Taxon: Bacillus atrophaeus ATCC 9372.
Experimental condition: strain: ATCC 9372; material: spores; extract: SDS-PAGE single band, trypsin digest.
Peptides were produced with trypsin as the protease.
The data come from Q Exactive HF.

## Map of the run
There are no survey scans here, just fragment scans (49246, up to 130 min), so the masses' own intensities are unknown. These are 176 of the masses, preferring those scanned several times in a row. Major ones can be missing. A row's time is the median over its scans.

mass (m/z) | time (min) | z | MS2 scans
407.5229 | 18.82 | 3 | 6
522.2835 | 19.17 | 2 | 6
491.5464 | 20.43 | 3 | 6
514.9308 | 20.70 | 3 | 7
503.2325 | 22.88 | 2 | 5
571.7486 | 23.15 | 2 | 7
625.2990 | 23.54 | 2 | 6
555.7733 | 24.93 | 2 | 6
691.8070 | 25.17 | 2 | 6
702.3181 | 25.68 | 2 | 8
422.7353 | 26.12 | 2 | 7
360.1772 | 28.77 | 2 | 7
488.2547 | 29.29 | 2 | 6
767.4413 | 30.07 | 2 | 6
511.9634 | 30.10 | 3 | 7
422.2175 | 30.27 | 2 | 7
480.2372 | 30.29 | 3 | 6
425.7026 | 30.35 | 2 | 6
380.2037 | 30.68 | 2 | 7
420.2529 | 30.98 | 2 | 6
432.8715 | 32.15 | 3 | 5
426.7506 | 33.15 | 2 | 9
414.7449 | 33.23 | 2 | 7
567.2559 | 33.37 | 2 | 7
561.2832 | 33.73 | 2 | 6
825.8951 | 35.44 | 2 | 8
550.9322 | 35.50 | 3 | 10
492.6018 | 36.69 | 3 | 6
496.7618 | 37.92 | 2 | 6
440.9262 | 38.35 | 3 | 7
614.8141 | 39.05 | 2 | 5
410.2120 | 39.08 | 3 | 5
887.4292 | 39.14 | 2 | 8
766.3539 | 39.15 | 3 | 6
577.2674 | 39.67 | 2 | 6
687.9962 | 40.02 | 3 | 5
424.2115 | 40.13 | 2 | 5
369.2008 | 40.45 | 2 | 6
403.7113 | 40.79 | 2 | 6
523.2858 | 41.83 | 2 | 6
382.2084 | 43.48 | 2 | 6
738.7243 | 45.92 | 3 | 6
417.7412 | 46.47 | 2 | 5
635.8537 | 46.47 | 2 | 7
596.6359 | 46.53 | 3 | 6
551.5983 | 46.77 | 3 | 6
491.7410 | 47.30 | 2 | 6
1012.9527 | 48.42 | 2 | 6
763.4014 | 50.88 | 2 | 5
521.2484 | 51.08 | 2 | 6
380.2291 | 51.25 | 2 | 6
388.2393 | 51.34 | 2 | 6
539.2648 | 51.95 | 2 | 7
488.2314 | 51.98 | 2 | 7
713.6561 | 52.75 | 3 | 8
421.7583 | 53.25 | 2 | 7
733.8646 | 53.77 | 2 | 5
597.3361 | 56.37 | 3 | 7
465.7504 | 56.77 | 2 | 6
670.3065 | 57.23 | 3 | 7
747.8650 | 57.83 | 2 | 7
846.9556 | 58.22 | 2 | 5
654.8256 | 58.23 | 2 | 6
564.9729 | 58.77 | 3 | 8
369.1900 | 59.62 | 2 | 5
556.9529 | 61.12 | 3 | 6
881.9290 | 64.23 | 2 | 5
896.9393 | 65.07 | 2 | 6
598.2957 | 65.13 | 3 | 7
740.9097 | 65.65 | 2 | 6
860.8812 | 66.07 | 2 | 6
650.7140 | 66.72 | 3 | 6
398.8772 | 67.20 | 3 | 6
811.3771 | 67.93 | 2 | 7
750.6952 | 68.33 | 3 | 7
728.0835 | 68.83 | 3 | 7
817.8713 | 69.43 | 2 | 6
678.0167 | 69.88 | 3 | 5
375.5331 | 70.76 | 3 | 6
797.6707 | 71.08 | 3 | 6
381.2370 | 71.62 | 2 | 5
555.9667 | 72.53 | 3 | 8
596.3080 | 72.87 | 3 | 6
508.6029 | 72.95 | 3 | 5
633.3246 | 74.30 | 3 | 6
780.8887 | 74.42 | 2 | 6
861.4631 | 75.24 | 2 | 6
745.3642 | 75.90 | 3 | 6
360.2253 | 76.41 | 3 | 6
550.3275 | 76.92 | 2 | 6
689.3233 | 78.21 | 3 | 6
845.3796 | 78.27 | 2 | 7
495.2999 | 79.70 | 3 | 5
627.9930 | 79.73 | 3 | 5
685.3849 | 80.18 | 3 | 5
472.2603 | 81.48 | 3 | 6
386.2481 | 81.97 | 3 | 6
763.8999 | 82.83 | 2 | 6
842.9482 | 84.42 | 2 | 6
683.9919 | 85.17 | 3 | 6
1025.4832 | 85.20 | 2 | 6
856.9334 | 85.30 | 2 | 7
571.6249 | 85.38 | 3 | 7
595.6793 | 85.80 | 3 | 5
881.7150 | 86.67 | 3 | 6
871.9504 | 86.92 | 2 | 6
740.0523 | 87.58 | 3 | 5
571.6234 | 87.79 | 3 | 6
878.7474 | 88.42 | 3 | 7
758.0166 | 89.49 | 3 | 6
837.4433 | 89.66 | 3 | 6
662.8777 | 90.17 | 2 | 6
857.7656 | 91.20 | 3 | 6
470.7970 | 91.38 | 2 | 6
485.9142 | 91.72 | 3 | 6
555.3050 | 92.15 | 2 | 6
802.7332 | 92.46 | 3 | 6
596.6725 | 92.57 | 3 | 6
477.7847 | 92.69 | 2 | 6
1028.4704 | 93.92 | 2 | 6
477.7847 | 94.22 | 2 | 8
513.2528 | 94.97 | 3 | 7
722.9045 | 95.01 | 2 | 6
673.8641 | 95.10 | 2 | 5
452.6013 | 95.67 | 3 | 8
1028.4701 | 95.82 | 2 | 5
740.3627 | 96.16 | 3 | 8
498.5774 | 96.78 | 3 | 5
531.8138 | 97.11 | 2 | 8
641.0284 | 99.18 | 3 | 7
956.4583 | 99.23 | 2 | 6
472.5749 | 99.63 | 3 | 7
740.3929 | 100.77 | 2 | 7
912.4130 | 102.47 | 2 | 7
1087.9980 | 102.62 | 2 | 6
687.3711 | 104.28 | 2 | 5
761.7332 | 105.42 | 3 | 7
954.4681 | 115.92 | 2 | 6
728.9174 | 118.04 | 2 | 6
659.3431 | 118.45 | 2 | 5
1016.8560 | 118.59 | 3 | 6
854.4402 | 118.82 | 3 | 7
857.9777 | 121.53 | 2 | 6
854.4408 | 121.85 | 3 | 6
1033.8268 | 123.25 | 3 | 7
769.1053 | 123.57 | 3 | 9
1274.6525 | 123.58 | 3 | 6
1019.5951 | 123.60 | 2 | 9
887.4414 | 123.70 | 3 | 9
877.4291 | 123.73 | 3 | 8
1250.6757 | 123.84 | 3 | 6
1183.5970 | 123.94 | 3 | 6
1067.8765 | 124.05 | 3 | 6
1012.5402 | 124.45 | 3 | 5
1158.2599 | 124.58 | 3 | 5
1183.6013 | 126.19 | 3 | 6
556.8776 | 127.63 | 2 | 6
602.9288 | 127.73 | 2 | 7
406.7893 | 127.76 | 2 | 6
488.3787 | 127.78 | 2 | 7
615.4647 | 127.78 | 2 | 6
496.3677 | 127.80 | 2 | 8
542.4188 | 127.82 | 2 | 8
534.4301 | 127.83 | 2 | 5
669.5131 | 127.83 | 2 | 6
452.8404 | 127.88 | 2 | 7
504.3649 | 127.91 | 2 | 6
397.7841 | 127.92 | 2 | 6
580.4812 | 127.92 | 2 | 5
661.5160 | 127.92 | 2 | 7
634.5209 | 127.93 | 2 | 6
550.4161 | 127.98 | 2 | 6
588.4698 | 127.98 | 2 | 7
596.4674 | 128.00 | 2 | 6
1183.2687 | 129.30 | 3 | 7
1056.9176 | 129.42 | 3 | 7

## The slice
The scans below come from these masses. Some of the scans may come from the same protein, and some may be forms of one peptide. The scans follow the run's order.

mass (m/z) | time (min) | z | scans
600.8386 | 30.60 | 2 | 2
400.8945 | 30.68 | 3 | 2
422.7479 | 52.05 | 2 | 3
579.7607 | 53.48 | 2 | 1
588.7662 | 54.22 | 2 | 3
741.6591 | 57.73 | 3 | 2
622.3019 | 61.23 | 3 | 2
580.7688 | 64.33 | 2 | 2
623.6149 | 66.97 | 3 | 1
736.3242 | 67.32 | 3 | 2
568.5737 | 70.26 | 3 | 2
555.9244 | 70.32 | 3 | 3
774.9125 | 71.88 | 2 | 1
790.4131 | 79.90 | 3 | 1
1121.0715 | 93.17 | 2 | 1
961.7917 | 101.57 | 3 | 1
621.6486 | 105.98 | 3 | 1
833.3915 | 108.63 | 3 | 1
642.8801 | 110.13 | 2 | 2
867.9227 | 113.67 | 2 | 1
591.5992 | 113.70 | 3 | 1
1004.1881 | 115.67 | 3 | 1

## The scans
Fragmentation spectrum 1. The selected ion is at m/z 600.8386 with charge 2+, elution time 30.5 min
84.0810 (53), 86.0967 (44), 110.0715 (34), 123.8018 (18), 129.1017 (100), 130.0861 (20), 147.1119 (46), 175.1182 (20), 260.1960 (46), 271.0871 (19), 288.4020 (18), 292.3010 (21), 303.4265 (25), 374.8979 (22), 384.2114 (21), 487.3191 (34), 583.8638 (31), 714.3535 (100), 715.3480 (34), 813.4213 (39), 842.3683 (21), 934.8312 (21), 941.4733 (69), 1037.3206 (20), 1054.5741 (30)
Interpreted peaks: 84.0810 -> imm. K-17; 86.0967 -> imm. L/I; 129.1017 -> y1-18; 130.0861 -> y1-17; 147.1119 -> y1; 260.1960 -> y2; 487.3191 -> y4; 714.3535 -> b7; 813.4213 -> b8; 941.4733 -> b9; 1054.5741 -> b10
Proposed peptides:
1) ATRGNVDVQLK (confidence 0.90)

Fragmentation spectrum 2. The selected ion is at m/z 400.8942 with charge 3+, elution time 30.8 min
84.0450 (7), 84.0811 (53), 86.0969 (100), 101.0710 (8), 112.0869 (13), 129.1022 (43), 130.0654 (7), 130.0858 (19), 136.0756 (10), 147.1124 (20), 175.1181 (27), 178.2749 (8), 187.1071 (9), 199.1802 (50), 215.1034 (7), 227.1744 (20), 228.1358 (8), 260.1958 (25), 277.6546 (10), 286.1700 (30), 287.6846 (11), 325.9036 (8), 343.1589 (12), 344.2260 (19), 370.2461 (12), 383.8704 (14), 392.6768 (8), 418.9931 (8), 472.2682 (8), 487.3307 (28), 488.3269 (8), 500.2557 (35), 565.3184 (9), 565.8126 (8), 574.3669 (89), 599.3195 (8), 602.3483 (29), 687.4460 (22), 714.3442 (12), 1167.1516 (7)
Same neutral mass as scan 1, at another charge and at about the same time. Recurring here: scan 1's b7, y1 and y2.
Interpreted peaks: 84.0450 -> imm. Q-17; 84.0811 -> imm. K-17; 86.0969 -> imm. L/I; 101.0710 -> imm. Q; 112.0869 -> imm. R-17; 129.1022 -> y1-18; 130.0858 -> y1-17; 147.1124 -> y1; 260.1958 -> y2; 343.1589 -> int DVQ; 370.2461 -> y3-18; 500.2557 -> b5; 565.3184 -> y10(2+); 599.3195 -> b6; 602.3483 -> y5; 714.3442 -> b7
Proposed peptides:
1) ATRGNVDVQLK (confidence 0.99)

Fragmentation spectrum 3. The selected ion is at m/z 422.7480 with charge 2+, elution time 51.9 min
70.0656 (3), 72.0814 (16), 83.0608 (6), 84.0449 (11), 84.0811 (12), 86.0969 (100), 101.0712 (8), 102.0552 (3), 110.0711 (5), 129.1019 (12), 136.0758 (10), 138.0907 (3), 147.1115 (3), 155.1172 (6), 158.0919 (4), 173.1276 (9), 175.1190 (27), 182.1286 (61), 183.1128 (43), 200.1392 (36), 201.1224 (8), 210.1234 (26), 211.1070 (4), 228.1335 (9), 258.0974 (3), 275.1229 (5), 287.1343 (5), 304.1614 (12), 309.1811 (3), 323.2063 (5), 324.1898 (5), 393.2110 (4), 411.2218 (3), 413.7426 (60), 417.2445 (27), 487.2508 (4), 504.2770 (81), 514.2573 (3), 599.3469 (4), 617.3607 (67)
Interpreted peaks: 72.0814 -> imm. V; 84.0449 -> imm. E-18; 86.0969 -> imm. L/I; 101.0712 -> a1; 102.0552 -> imm. E; 158.0919 -> y1-17; 173.1276 -> int LS-28; 175.1190 -> y1; 183.1128 -> int LS-18; 200.1392 -> a2; 201.1224 -> int LS; 210.1234 -> b2-18; 211.1070 -> b2-17; 228.1335 -> b2; 287.1343 -> y2-17; 304.1614 -> y2; 309.1811 -> y5(2+); 323.2063 -> b3-18; 324.1898 -> b3-17; 411.2218 -> b4-17; 413.7426 -> p-18(2+); 417.2445 -> y3; 487.2508 -> y4-17; 504.2770 -> y4; 599.3469 -> y5-18; 617.3607 -> y5
Proposed peptides:
1) QVLSLER (confidence 0.99)

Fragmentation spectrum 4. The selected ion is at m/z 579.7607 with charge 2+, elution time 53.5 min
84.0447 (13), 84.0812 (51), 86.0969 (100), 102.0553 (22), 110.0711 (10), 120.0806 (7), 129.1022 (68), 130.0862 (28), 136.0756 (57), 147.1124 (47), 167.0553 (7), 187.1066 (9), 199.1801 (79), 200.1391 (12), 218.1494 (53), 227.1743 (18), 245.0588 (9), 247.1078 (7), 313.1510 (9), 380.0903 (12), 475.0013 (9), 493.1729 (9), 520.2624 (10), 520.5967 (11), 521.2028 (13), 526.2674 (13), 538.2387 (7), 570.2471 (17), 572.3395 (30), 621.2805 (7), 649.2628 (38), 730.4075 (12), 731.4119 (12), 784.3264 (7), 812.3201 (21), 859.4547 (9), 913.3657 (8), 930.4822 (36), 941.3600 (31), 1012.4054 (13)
Interpreted peaks: 84.0447 -> imm. E-18; 84.0812 -> imm. K-17; 86.0969 -> imm. L/I; 102.0553 -> imm. E; 129.1022 -> y1-18; 130.0862 -> y1-17; 136.0756 -> imm. Y; 147.1124 -> y1; 200.1391 -> y2-18; 218.1494 -> y2; 245.0588 -> b2; 521.2028 -> b4; 621.2805 -> y5-17; 649.2628 -> b5; 784.3264 -> a6; 812.3201 -> b6; 941.3600 -> b7; 1012.4054 -> b8
Proposed peptides:
1) M(ox)D(-h2o)YIQYEAK (confidence 0.90)

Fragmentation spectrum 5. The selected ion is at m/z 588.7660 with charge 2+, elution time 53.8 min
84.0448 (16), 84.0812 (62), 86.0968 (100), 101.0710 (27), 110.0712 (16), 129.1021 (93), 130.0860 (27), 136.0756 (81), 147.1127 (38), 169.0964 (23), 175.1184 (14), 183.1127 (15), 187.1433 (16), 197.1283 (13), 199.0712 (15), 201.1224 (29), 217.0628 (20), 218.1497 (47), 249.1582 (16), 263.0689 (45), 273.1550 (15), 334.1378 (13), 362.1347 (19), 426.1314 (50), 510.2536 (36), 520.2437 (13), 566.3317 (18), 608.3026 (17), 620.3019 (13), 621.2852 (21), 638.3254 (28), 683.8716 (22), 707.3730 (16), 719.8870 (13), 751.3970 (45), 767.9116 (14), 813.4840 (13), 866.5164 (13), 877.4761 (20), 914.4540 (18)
Relative to scan 4, the neutral mass is about 18.01 Da heavier. Recurring here: that scan's y1 and y2. Shifted by that mass: scan 4's b2 to 263.0689.
Interpreted peaks: 84.0448 -> imm. E-18; 84.0812 -> imm. K-17; 86.0968 -> imm. L/I; 101.0710 -> imm. Q; 129.1021 -> y1-18; 130.0860 -> y1-17; 136.0756 -> imm. Y; 147.1127 -> y1; 199.0712 -> b2-64; 201.1224 -> y2-17; 218.1497 -> y2; 263.0689 -> b2; 362.1347 -> b3-64; 426.1314 -> b3; 510.2536 -> y4; 620.3019 -> y5-18; 621.2852 -> y5-17; 751.3970 -> y6; 914.4540 -> y7
Proposed peptides:
1) M(ox)DYIQYEAK (confidence 0.99)

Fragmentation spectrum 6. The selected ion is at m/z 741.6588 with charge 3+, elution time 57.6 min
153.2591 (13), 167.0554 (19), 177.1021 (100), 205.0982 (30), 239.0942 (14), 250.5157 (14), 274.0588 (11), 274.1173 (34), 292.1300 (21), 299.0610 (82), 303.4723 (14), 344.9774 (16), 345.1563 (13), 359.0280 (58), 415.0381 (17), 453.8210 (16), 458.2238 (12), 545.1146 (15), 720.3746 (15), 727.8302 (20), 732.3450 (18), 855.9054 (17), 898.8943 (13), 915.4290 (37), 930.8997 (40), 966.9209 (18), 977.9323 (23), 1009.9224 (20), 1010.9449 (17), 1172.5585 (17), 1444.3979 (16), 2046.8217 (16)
Interpreted peaks: 177.1021 -> a2; 205.0982 -> b2; 274.1173 -> b3-18; 292.1300 -> b3; 345.1563 -> b4-18; 458.2238 -> y8(2+); 915.4290 -> y8; 930.8997 -> y17(2+); 977.9323 -> y19-64(2+); 1009.9224 -> y19(2+)
Proposed peptides:
1) GFSAGGDIHMM(ox)TSPHDSGQFK (confidence 0.35)
2) GFSAGGDIHM(ox)MTSPHDSGQFK (confidence 0.25)
These differ only in where the modification sits.

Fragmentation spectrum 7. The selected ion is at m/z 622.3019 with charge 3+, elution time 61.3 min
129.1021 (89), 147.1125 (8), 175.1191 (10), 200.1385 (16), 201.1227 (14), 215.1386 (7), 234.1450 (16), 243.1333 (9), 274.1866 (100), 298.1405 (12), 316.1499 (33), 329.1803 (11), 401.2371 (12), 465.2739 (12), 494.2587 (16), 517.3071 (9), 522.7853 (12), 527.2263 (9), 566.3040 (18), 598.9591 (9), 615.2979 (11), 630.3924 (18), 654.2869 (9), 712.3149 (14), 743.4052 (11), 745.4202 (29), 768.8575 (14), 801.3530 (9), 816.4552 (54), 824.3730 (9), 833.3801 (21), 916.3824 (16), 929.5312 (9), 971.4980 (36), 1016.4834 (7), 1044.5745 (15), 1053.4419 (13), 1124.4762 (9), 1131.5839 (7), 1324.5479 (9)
Interpreted peaks: 129.1021 -> y1-18; 147.1125 -> y1; 200.1385 -> b2; 234.1450 -> y2; 329.1803 -> b3; 494.2587 -> y4; 527.2263 -> y8(2+); 654.2869 -> y5; 712.3149 -> y12(2+); 768.8575 -> y13(2+); 801.3530 -> y6; 824.3730 -> y14-18(2+); 833.3801 -> y14(2+); 916.3824 -> y7; 1053.4419 -> y8; 1124.4762 -> y9; 1324.5479 -> y11
Proposed peptides:
1) AKELVEAAHDFC(cam)PYSK (confidence 0.99)
Likely co-fragmented peptide: LSDIADIKDVR (2+, m/z 622.85): 175.1191 -> y1; 201.1227 -> b2; 274.1866 -> y2; 316.1499 -> b3; 517.3071 -> y4; 615.2979 -> b6; 630.3924 -> y5; 745.4202 -> y6; 816.4552 -> y7; 929.5312 -> y8; 971.4980 -> b9

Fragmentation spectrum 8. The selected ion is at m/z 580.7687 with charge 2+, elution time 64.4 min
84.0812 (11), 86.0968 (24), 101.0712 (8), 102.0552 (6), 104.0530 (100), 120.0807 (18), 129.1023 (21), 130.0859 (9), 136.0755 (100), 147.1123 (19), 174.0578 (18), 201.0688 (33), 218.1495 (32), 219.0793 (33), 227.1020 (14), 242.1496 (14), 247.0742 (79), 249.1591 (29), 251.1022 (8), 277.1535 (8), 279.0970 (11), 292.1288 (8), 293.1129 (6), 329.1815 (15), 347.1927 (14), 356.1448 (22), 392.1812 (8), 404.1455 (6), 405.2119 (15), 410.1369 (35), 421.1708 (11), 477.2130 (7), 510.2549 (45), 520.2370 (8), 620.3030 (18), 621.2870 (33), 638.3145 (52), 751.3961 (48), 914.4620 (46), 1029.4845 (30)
Compared with scan 5, this peptide measures about 15.99 Da lighter. Recurring here: scan 5's y1, y2, y4, y6 and y7. Moved by the same mass: that scan's b2 to 247.0742, b3 to 410.1369.
Interpreted peaks: 84.0812 -> imm. K-17; 86.0968 -> imm. L/I; 101.0712 -> imm. Q; 102.0552 -> imm. E; 104.0530 -> imm. M; 129.1023 -> y1-18; 130.0859 -> y1-17; 136.0755 -> imm. Y; 147.1123 -> y1; 218.1495 -> y2; 219.0793 -> a2; 242.1496 -> int IQ; 247.0742 -> b2; 249.1591 -> int YI-28; 251.1022 -> int DY-28; 277.1535 -> int YI; 279.0970 -> int DY; 292.1288 -> int QY; 293.1129 -> int YE; 329.1815 -> y3-18; 347.1927 -> y3; 392.1812 -> int DYI; 405.2119 -> int YIQ; 410.1369 -> b3; 421.1708 -> int QYE; 510.2549 -> y4; 520.2370 -> int DYIQ; 620.3030 -> y5-18; 621.2870 -> y5-17; 638.3145 -> y5; 751.3961 -> y6; 914.4620 -> y7; 1029.4845 -> y8
Proposed peptides:
1) MDYIQYEAK (confidence 0.99)

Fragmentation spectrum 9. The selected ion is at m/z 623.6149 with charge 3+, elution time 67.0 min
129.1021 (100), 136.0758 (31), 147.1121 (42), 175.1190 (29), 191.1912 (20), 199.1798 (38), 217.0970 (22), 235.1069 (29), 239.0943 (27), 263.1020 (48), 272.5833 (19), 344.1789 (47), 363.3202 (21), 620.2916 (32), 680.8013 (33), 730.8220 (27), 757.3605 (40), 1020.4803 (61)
Interpreted peaks: 129.1021 -> y1-18; 136.0758 -> imm. Y; 147.1121 -> y1; 235.1069 -> a2; 263.1020 -> b2; 680.8013 -> y11(2+); 757.3605 -> y6
Proposed peptides:
1) FDFVTSDHYHAIC(cam)EK (confidence 0.90)

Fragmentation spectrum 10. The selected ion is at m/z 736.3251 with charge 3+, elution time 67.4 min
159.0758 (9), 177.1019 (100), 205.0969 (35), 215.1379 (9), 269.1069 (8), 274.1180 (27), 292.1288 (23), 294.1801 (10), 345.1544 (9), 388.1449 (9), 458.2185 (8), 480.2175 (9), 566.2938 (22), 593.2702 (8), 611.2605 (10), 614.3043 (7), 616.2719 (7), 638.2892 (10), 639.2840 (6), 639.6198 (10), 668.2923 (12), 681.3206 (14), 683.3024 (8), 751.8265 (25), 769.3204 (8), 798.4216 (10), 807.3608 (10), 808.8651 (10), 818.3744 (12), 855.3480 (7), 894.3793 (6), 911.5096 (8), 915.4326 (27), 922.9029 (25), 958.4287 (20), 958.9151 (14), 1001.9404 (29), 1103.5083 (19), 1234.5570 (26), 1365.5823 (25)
Interpreted peaks: 159.0758 -> int SA; 177.1019 -> a2; 205.0969 -> b2; 269.1069 -> int HM; 274.1180 -> b3-18; 292.1288 -> b3; 294.1801 -> y2; 345.1544 -> b4-18; 388.1449 -> int DSGQ; 458.2185 -> y8(2+); 566.2938 -> y5; 639.2840 -> y18(3+); 639.6198 -> y18(3+)+i; 668.2923 -> y19(3+); 681.3206 -> y6; 683.3024 -> y12(2+); 751.8265 -> y13(2+); 818.3744 -> y7; 915.4326 -> y8; 922.9029 -> y17(2+); 958.4287 -> y18(2+); 1001.9404 -> y19(2+); 1103.5083 -> y10; 1234.5570 -> y11; 1365.5823 -> y12
Proposed peptides:
1) GFSAGGDIHMMTSPHDSGQFK (confidence 0.99)

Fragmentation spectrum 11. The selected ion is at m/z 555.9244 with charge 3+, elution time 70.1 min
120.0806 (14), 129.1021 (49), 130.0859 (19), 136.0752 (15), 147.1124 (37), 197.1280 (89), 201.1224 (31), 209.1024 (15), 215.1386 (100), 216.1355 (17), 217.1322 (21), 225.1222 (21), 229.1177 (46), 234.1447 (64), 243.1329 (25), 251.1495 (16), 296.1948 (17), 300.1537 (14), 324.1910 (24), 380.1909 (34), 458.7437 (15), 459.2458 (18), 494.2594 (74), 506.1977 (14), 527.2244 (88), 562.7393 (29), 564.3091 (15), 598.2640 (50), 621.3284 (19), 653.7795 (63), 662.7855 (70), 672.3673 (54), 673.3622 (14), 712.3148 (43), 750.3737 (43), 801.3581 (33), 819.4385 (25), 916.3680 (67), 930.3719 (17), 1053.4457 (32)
Against scan 7, this peptide measures about 199.13 Da lighter. Shared peaks include scan 7's y1, y2, y4, y6, y8, y8(2+) and y12(2+).
Interpreted peaks: 120.0806 -> imm. F; 129.1021 -> y1-18; 130.0859 -> y1-17; 136.0752 -> imm. Y; 147.1124 -> y1; 201.1224 -> int VE-28; 209.1024 -> int AH; 215.1386 -> a2; 216.1355 -> y2-18; 225.1222 -> b2-18; 229.1177 -> int VE; 234.1447 -> y2; 243.1329 -> b2; 300.1537 -> int VEA; 324.1910 -> b3-18; 494.2594 -> y4; 527.2244 -> y8(2+); 562.7393 -> y9(2+); 598.2640 -> y10(2+); 653.7795 -> y11-18(2+); 662.7855 -> y11(2+); 712.3148 -> y12(2+); 750.3737 -> b7; 801.3581 -> y6; 1053.4457 -> y8
Proposed peptides:
1) ELVEAAHDFC(cam)PYSK (confidence 0.99)
Likely co-fragmented peptide: IHEIAGEPFNINSPK (3+, m/z 555.96): 251.1495 -> b2; 380.1909 -> b3; 564.3091 -> b5; 672.3673 -> y6; 819.4385 -> y7

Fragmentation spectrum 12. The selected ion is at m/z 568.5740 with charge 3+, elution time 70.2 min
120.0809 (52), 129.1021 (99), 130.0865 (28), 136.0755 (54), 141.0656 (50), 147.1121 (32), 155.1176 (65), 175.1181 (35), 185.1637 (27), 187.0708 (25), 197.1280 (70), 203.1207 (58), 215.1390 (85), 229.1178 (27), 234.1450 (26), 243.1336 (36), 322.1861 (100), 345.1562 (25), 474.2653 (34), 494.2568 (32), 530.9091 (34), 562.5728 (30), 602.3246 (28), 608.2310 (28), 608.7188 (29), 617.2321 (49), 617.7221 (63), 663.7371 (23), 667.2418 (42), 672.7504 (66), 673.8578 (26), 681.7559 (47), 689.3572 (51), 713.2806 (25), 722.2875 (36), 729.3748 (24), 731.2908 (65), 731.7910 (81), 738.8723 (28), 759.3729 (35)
Interpreted peaks: 120.0809 -> imm. F; 129.1021 -> y1-18; 130.0865 -> y1-17; 136.0755 -> imm. Y; 147.1121 -> y1; 215.1390 -> a2; 234.1450 -> y2; 243.1336 -> b2; 494.2568 -> y4; 562.5728 -> p-18(3+); 608.2310 -> y10-18(2+); 608.7188 -> y10-17(2+); 617.2321 -> y10(2+); 672.7504 -> y11-18(2+); 681.7559 -> y11(2+); 722.2875 -> y12-18(2+); 731.2908 -> y12(2+); 731.7910 -> y12(2+)+i
Proposed peptides:
1) ELVEAAHDFC(cam)PYSK, carrying a calcium ion in place of two protons (+37.947 Da) at an undetermined site (confidence 0.40)

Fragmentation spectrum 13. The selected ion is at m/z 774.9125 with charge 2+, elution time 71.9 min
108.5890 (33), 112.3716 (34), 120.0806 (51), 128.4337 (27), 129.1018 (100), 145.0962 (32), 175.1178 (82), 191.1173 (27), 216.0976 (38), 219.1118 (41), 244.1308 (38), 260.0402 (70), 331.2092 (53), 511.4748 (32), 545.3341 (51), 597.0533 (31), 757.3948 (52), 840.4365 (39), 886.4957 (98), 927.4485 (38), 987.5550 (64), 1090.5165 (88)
Interpreted peaks: 120.0806 -> imm. F; 175.1178 -> y1; 191.1173 -> a2; 219.1118 -> b2; 331.2092 -> y3; 886.4957 -> y8; 987.5550 -> y9
Proposed peptides:
1) AFTNQTSQNIIGVR (confidence 0.90)

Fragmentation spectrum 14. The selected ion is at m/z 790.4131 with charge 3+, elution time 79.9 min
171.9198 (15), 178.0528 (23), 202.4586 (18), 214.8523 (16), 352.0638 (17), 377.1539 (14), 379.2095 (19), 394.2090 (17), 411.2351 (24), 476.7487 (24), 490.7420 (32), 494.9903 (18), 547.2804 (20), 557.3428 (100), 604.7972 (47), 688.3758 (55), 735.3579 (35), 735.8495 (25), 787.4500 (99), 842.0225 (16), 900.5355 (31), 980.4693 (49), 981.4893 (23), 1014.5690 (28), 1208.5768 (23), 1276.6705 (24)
Interpreted peaks: 379.2095 -> b4; 411.2351 -> int PNAK; 490.7420 -> b10(2+); 547.2804 -> b11(2+); 557.3428 -> y5; 604.7972 -> b12(2+); 688.3758 -> y6; 735.3579 -> b14(2+); 787.4500 -> y7; 900.5355 -> y8; 980.4693 -> b10; 1014.5690 -> y9; 1208.5768 -> b12; 1276.6705 -> y11
Proposed peptides:
1) AGHIKSDDGVLDFNIVMPNAKK (confidence 0.90)

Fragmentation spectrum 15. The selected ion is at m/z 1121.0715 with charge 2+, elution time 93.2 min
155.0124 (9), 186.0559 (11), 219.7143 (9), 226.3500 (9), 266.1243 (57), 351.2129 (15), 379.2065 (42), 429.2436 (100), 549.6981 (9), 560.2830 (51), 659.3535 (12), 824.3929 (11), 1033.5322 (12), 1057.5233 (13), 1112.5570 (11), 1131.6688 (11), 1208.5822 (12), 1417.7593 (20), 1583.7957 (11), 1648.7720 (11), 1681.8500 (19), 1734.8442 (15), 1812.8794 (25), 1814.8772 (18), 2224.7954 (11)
Relative to scan 14, the neutral mass is about 128.09 Da lighter. Recurring here: scan 14's b4 and b12. Moved by the same mass: scan 14's y5 to 429.2436 (y4 here), y6 to 560.2830 (y5 here), y7 to 659.3535 (y6 here).
Interpreted peaks: 266.1243 -> b3; 351.2129 -> a4; 379.2065 -> b4; 429.2436 -> y4; 560.2830 -> y5; 659.3535 -> y6; 824.3929 -> b8; 1033.5322 -> y9; 1112.5570 -> p-17(2+); 1208.5822 -> b12; 1417.7593 -> y13; 1681.8500 -> b16; 1734.8442 -> y16; 1812.8794 -> b17
Proposed peptides:
1) AGHIKSDDGVLDFNIVMPNAK (confidence 0.90)

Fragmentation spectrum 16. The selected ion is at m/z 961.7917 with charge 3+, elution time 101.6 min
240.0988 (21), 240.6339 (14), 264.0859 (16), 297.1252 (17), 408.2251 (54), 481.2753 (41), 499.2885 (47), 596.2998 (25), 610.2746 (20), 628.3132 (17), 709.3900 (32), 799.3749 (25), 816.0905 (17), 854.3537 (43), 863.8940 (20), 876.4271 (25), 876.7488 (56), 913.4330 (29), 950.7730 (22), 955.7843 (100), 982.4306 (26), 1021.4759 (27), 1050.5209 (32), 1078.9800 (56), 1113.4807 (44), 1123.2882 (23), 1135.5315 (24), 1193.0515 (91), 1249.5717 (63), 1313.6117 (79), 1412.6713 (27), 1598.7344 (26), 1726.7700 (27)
Interpreted peaks: 240.0988 -> b2-18; 408.2251 -> y4; 481.2753 -> b4-18; 499.2885 -> b4; 596.2998 -> b5-18; 610.2746 -> y6; 709.3900 -> b6-18; 799.3749 -> y15(2+); 854.3537 -> y8; 863.8940 -> y16(2+); 913.4330 -> y17(2+); 955.7843 -> p-18(3+); 982.4306 -> y9; 1021.4759 -> y19(2+); 1078.9800 -> y20(2+); 1113.4807 -> y10; 1135.5315 -> y21(2+); 1193.0515 -> y22(2+); 1249.5717 -> y23(2+); 1313.6117 -> y12; 1412.6713 -> y13; 1726.7700 -> y16
Proposed peptides:
1) EQKIDIDSEVEGQVSLMKDESDGGFK (confidence 0.99)

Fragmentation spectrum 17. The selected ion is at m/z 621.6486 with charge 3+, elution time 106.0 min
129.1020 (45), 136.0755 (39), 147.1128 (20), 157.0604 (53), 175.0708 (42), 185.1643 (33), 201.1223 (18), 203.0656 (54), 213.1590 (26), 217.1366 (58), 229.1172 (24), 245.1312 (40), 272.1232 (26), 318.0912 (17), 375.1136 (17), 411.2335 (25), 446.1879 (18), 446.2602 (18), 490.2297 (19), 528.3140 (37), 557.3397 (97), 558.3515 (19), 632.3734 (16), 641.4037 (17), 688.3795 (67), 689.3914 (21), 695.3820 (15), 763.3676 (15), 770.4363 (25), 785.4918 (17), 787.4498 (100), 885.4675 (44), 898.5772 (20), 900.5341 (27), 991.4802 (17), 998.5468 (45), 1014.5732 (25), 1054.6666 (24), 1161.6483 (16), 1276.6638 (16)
Against scan 14, this peptide measures about 506.29 Da lighter. The peaks in common include that scan's y5, y6, y7, y8, y9 and y11.
Interpreted peaks: 129.1020 -> y1-18; 147.1128 -> y1; 175.0708 -> a2; 185.1643 -> int VL-28; 201.1223 -> int LD-28; 203.0656 -> b2; 213.1590 -> int VL; 229.1172 -> int LD; 272.1232 -> int DGV; 318.0912 -> b3; 375.1136 -> b4; 411.2335 -> int PNAK; 490.2297 -> int LDFN; 557.3397 -> y5; 688.3795 -> y6; 695.3820 -> y12(2+); 787.4498 -> y7; 900.5341 -> y8; 1014.5732 -> y9; 1161.6483 -> y10; 1276.6638 -> y11
Proposed peptides:
1) SDDGVLDFNIVMPNAKK (confidence 0.99)

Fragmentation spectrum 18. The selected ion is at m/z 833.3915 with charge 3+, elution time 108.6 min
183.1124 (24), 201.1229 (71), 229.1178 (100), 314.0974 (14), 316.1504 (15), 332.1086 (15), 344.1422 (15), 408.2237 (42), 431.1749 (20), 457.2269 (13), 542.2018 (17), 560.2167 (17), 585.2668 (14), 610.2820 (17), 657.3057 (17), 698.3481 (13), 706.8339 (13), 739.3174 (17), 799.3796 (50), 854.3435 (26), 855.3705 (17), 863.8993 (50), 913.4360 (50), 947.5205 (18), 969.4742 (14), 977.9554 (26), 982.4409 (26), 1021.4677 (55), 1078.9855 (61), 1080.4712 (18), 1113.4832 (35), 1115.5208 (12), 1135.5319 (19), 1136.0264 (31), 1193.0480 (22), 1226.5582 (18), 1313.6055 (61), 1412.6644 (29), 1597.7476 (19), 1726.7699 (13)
Relative to scan 16, this peptide measures about 385.20 Da lighter. Shared peaks include that scan's y15(2+), y16, y16(2+), y17(2+), y19(2+), y20(2+), y21(2+) and y22(2+).
Interpreted peaks: 201.1229 -> a2; 229.1178 -> b2; 314.0974 -> int DSE-18; 316.1504 -> int IDS; 332.1086 -> int DSE; 344.1422 -> int DID; 408.2237 -> y4; 431.1749 -> int DIDS; 457.2269 -> b4; 610.2820 -> y6; 657.3057 -> y12(2+); 706.8339 -> y13(2+); 739.3174 -> y7; 799.3796 -> y15(2+); 854.3435 -> y8; 863.8993 -> y16(2+); 913.4360 -> y17(2+); 977.9554 -> y18(2+); 982.4409 -> y9; 1021.4677 -> y19(2+); 1078.9855 -> y20(2+); 1113.4832 -> y10; 1135.5319 -> y21(2+); 1136.0264 -> y21(2+)+i; 1193.0480 -> y22(2+); 1226.5582 -> y11; 1313.6055 -> y12; 1412.6644 -> y13; 1597.7476 -> y15; 1726.7699 -> y16
Proposed peptides:
1) IDIDSEVEGQVSLMKDESDGGFK (confidence 0.99)

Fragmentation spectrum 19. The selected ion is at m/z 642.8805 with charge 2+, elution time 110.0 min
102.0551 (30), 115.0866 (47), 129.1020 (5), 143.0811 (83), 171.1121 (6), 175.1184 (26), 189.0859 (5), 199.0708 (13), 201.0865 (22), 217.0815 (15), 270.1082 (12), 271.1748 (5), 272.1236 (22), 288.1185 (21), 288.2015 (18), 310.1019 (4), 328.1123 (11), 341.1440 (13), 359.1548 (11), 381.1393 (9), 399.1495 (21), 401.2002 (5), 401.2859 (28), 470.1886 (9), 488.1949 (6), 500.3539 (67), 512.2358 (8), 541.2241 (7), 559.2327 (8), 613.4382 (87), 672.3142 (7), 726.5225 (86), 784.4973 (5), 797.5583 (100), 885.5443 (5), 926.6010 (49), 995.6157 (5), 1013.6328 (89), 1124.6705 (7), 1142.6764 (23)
Interpreted peaks: 102.0551 -> imm. E; 115.0866 -> a2; 143.0811 -> b2; 175.1184 -> y1; 189.0859 -> int ES-28; 199.0708 -> int ES-18; 201.0865 -> int AE; 217.0815 -> int ES; 270.1082 -> int AES-18; 271.1748 -> y2-17; 272.1236 -> b3; 288.1185 -> int AES; 288.2015 -> y2; 341.1440 -> b4-18; 359.1548 -> b4; 401.2002 -> int SEAL; 401.2859 -> y3; 470.1886 -> b5-18; 488.1949 -> b5; 500.3539 -> y4; 541.2241 -> b6-18; 559.2327 -> b6; 613.4382 -> y5; 672.3142 -> b7; 726.5225 -> y6; 797.5583 -> y7; 926.6010 -> y8; 995.6157 -> y9-18; 1013.6328 -> y9; 1124.6705 -> y10-18; 1142.6764 -> y10
Proposed peptides:
1) AAESEALIVLLR (confidence 0.99)

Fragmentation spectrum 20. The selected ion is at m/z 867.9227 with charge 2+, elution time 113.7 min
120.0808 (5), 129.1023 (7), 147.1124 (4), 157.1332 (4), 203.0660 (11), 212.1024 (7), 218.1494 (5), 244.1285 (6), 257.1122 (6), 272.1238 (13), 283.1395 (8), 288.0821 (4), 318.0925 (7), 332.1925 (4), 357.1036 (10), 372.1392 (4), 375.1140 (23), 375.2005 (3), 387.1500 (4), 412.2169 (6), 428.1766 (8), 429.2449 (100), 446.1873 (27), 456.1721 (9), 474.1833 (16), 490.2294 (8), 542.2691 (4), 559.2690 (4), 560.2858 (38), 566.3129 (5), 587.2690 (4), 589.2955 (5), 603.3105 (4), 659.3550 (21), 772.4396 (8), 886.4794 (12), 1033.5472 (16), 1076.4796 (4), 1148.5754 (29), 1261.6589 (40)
Against scan 17, the neutral mass is about 128.09 Da lighter. Shared peaks include scan 17's b2, b3, b4 and y1. Shifted by that mass: scan 17's y5 to 429.2449 (y4 here), y6 to 560.2858 (y5 here), y7 to 659.3550 (y6 here), y8 to 772.4396 (y7 here), y9 to 886.4794 (y8 here).
Interpreted peaks: 120.0808 -> imm. F; 129.1023 -> y1-18; 147.1124 -> y1; 203.0660 -> b2; 212.1024 -> int PN; 218.1494 -> y2; 272.1238 -> int DGV; 283.1395 -> int PNA; 288.0821 -> int DDG; 318.0925 -> b3; 332.1925 -> y3; 357.1036 -> b4-18; 375.1140 -> b4; 375.2005 -> int FNI; 387.1500 -> int DDGV; 412.2169 -> y4-17; 429.2449 -> y4; 446.1873 -> a5; 456.1721 -> b5-18; 474.1833 -> b5; 490.2294 -> int LDFN; 559.2690 -> a6; 560.2858 -> y5; 587.2690 -> b6; 659.3550 -> y6; 772.4396 -> y7; 886.4794 -> y8; 1033.5472 -> y9; 1076.4796 -> b10; 1148.5754 -> y10; 1261.6589 -> y11
Proposed peptides:
1) SDDGVLDFNIVMPNAK (confidence 0.99)

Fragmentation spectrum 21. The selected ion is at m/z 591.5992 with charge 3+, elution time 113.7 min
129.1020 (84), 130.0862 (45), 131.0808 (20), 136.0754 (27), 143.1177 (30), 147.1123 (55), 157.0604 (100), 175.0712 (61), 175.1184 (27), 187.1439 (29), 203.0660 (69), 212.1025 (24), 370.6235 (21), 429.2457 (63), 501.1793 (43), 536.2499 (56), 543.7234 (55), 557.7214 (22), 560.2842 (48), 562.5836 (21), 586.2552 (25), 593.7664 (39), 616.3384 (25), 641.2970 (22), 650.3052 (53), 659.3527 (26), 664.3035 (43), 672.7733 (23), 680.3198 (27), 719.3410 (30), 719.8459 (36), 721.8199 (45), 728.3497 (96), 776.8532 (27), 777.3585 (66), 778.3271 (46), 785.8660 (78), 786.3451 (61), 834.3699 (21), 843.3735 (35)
Relative to scan 20, the neutral mass is about 37.94 Da heavier. Recurring here: scan 20's b2, y1, y4, y5 and y6.
Interpreted peaks: 129.1020 -> y1-18; 130.0862 -> y1-17; 147.1123 -> y1; 175.0712 -> a2; 203.0660 -> b2; 212.1025 -> int PN; 429.2457 -> y4; 560.2842 -> y5; 562.5836 -> y15(3+); 593.7664 -> y10(2+); 641.2970 -> y11-18(2+); 650.3052 -> y11(2+); 659.3527 -> y6; 719.3410 -> y13-18(2+); 719.8459 -> y13-18(2+)+i; 728.3497 -> y13(2+); 776.8532 -> y14-18(2+); 785.8660 -> y14(2+); 834.3699 -> y15-18(2+); 843.3735 -> y15(2+)
Proposed peptides:
1) SDDGVLDFNIVMPNAK with a calcium ion in place of two protons (+37.947 Da); the site is not settled (confidence 0.90)

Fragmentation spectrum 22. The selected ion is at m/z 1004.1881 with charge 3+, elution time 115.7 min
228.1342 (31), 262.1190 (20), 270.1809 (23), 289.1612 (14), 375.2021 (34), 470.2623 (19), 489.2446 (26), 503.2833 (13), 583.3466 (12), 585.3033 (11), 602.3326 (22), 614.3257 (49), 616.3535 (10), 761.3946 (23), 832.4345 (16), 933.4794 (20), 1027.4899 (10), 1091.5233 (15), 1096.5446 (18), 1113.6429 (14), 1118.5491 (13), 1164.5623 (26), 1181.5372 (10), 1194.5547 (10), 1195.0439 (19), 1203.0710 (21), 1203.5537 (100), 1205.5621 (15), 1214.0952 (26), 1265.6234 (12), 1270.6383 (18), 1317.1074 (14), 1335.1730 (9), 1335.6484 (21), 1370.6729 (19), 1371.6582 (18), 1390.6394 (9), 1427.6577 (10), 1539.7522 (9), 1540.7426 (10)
Interpreted peaks: 270.1809 -> b3; 375.2021 -> int VFQ; 470.2623 -> b5; 503.2833 -> y4; 583.3466 -> b6; 1113.6429 -> b10; 1118.5491 -> y9; 1164.5623 -> y19(2+); 1214.0952 -> y20(2+); 1265.6234 -> y10; 1270.6383 -> y21(2+); 1370.6729 -> y23(2+)
Proposed peptides:
1) GLVAEIVFQRPDAYNAFNEQMLNELK with an M+1 precursor (confidence 0.90)

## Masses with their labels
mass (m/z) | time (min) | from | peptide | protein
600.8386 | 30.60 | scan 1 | ATRGNVDVQLK | Organic hydroperoxide resistance reductase B (A0ABM5LV27)
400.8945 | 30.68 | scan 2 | ATRGNVDVQLK | Organic hydroperoxide resistance reductase B (A0ABM5LV27)
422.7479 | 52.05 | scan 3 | QVLSLER | Enoyl-CoA hydratase (A0ABM5LUZ2)
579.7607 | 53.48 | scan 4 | M(ox)D(-h2o)YIQYEAK | Enoyl-CoA hydratase (A0ABM5LUZ2)
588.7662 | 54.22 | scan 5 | M(ox)DYIQYEAK | Enoyl-CoA hydratase (A0ABM5LUZ2)
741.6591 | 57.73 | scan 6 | GFSAGGDIHMM(ox)TSPHDSGQFK (only a guess) | Enoyl-CoA hydratase (A0ABM5LUZ2), if the peptide is right
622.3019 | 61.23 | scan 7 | AKELVEAAHDFC(cam)PYSK | Organic hydroperoxide resistance reductase B (A0ABM5LV27)
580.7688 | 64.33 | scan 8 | MDYIQYEAK | Enoyl-CoA hydratase (A0ABM5LUZ2)
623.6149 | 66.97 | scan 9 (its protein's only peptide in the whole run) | FDFVTSDHYHAIC(cam)EK | PerR (A0ABM5LU79) (rests on one peptide)
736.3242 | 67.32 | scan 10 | GFSAGGDIHMMTSPHDSGQFK | Enoyl-CoA hydratase (A0ABM5LUZ2)
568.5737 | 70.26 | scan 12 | ELVEAAHDFC(cam)PYSK, carrying a calcium ion in place of two protons (+37.947 Da) at an undetermined site (only a guess) | Organic hydroperoxide resistance reductase B (A0ABM5LV27), if the peptide is right
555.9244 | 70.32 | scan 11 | ELVEAAHDFC(cam)PYSK | Organic hydroperoxide resistance reductase B (A0ABM5LV27)
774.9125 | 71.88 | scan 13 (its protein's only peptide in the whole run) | AFTNQTSQNIIGVR | Double-zinc aminopeptidase (A0ABN3ZFG5) (rests on one peptide)
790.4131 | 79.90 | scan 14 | AGHIKSDDGVLDFNIVMPNAKK | Organic hydroperoxide resistance reductase B (A0ABM5LV27)
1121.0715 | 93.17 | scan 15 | AGHIKSDDGVLDFNIVMPNAK | Organic hydroperoxide resistance reductase B (A0ABM5LV27)
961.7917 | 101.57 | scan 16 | EQKIDIDSEVEGQVSLMKDESDGGFK | Organic hydroperoxide resistance reductase B (A0ABM5LV27)
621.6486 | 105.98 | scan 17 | SDDGVLDFNIVMPNAKK | Organic hydroperoxide resistance reductase B (A0ABM5LV27)
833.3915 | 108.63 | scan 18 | IDIDSEVEGQVSLMKDESDGGFK | Organic hydroperoxide resistance reductase B (A0ABM5LV27)
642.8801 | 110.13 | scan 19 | AAESEALIVLLR | Enoyl-CoA hydratase (A0ABM5LUZ2)
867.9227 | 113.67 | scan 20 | SDDGVLDFNIVMPNAK | Organic hydroperoxide resistance reductase B (A0ABM5LV27)
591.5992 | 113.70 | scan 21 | SDDGVLDFNIVMPNAK with a calcium ion in place of two protons (+37.947 Da) (unlocalised) | Organic hydroperoxide resistance reductase B (A0ABM5LV27)
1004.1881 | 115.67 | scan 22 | GLVAEIVFQRPDAYNAFNEQMLNELK with an M+1 precursor | Enoyl-CoA hydratase (A0ABM5LUZ2)

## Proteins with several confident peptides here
- Scans 1, 2, 7, 11, 14, 15, 16, 17, 18, 20 and 21: 9 peptides of Organic hydroperoxide resistance reductase B (BATR1942_04270, A0ABM5LV27). These scans cover residues 16-37, 67-92 and 109-135 of its 137 residues. Scan 12 may belong here too.
- Scans 3, 4, 5, 8, 10, 19 and 22: 5 peptides of Enoyl-CoA hydratase (BATR1942_02560, A0ABM5LUZ2). These scans cover residues 1-35, 41-52, 57-77 and 220-226 of its 255 residues. Scan 6 may belong here too.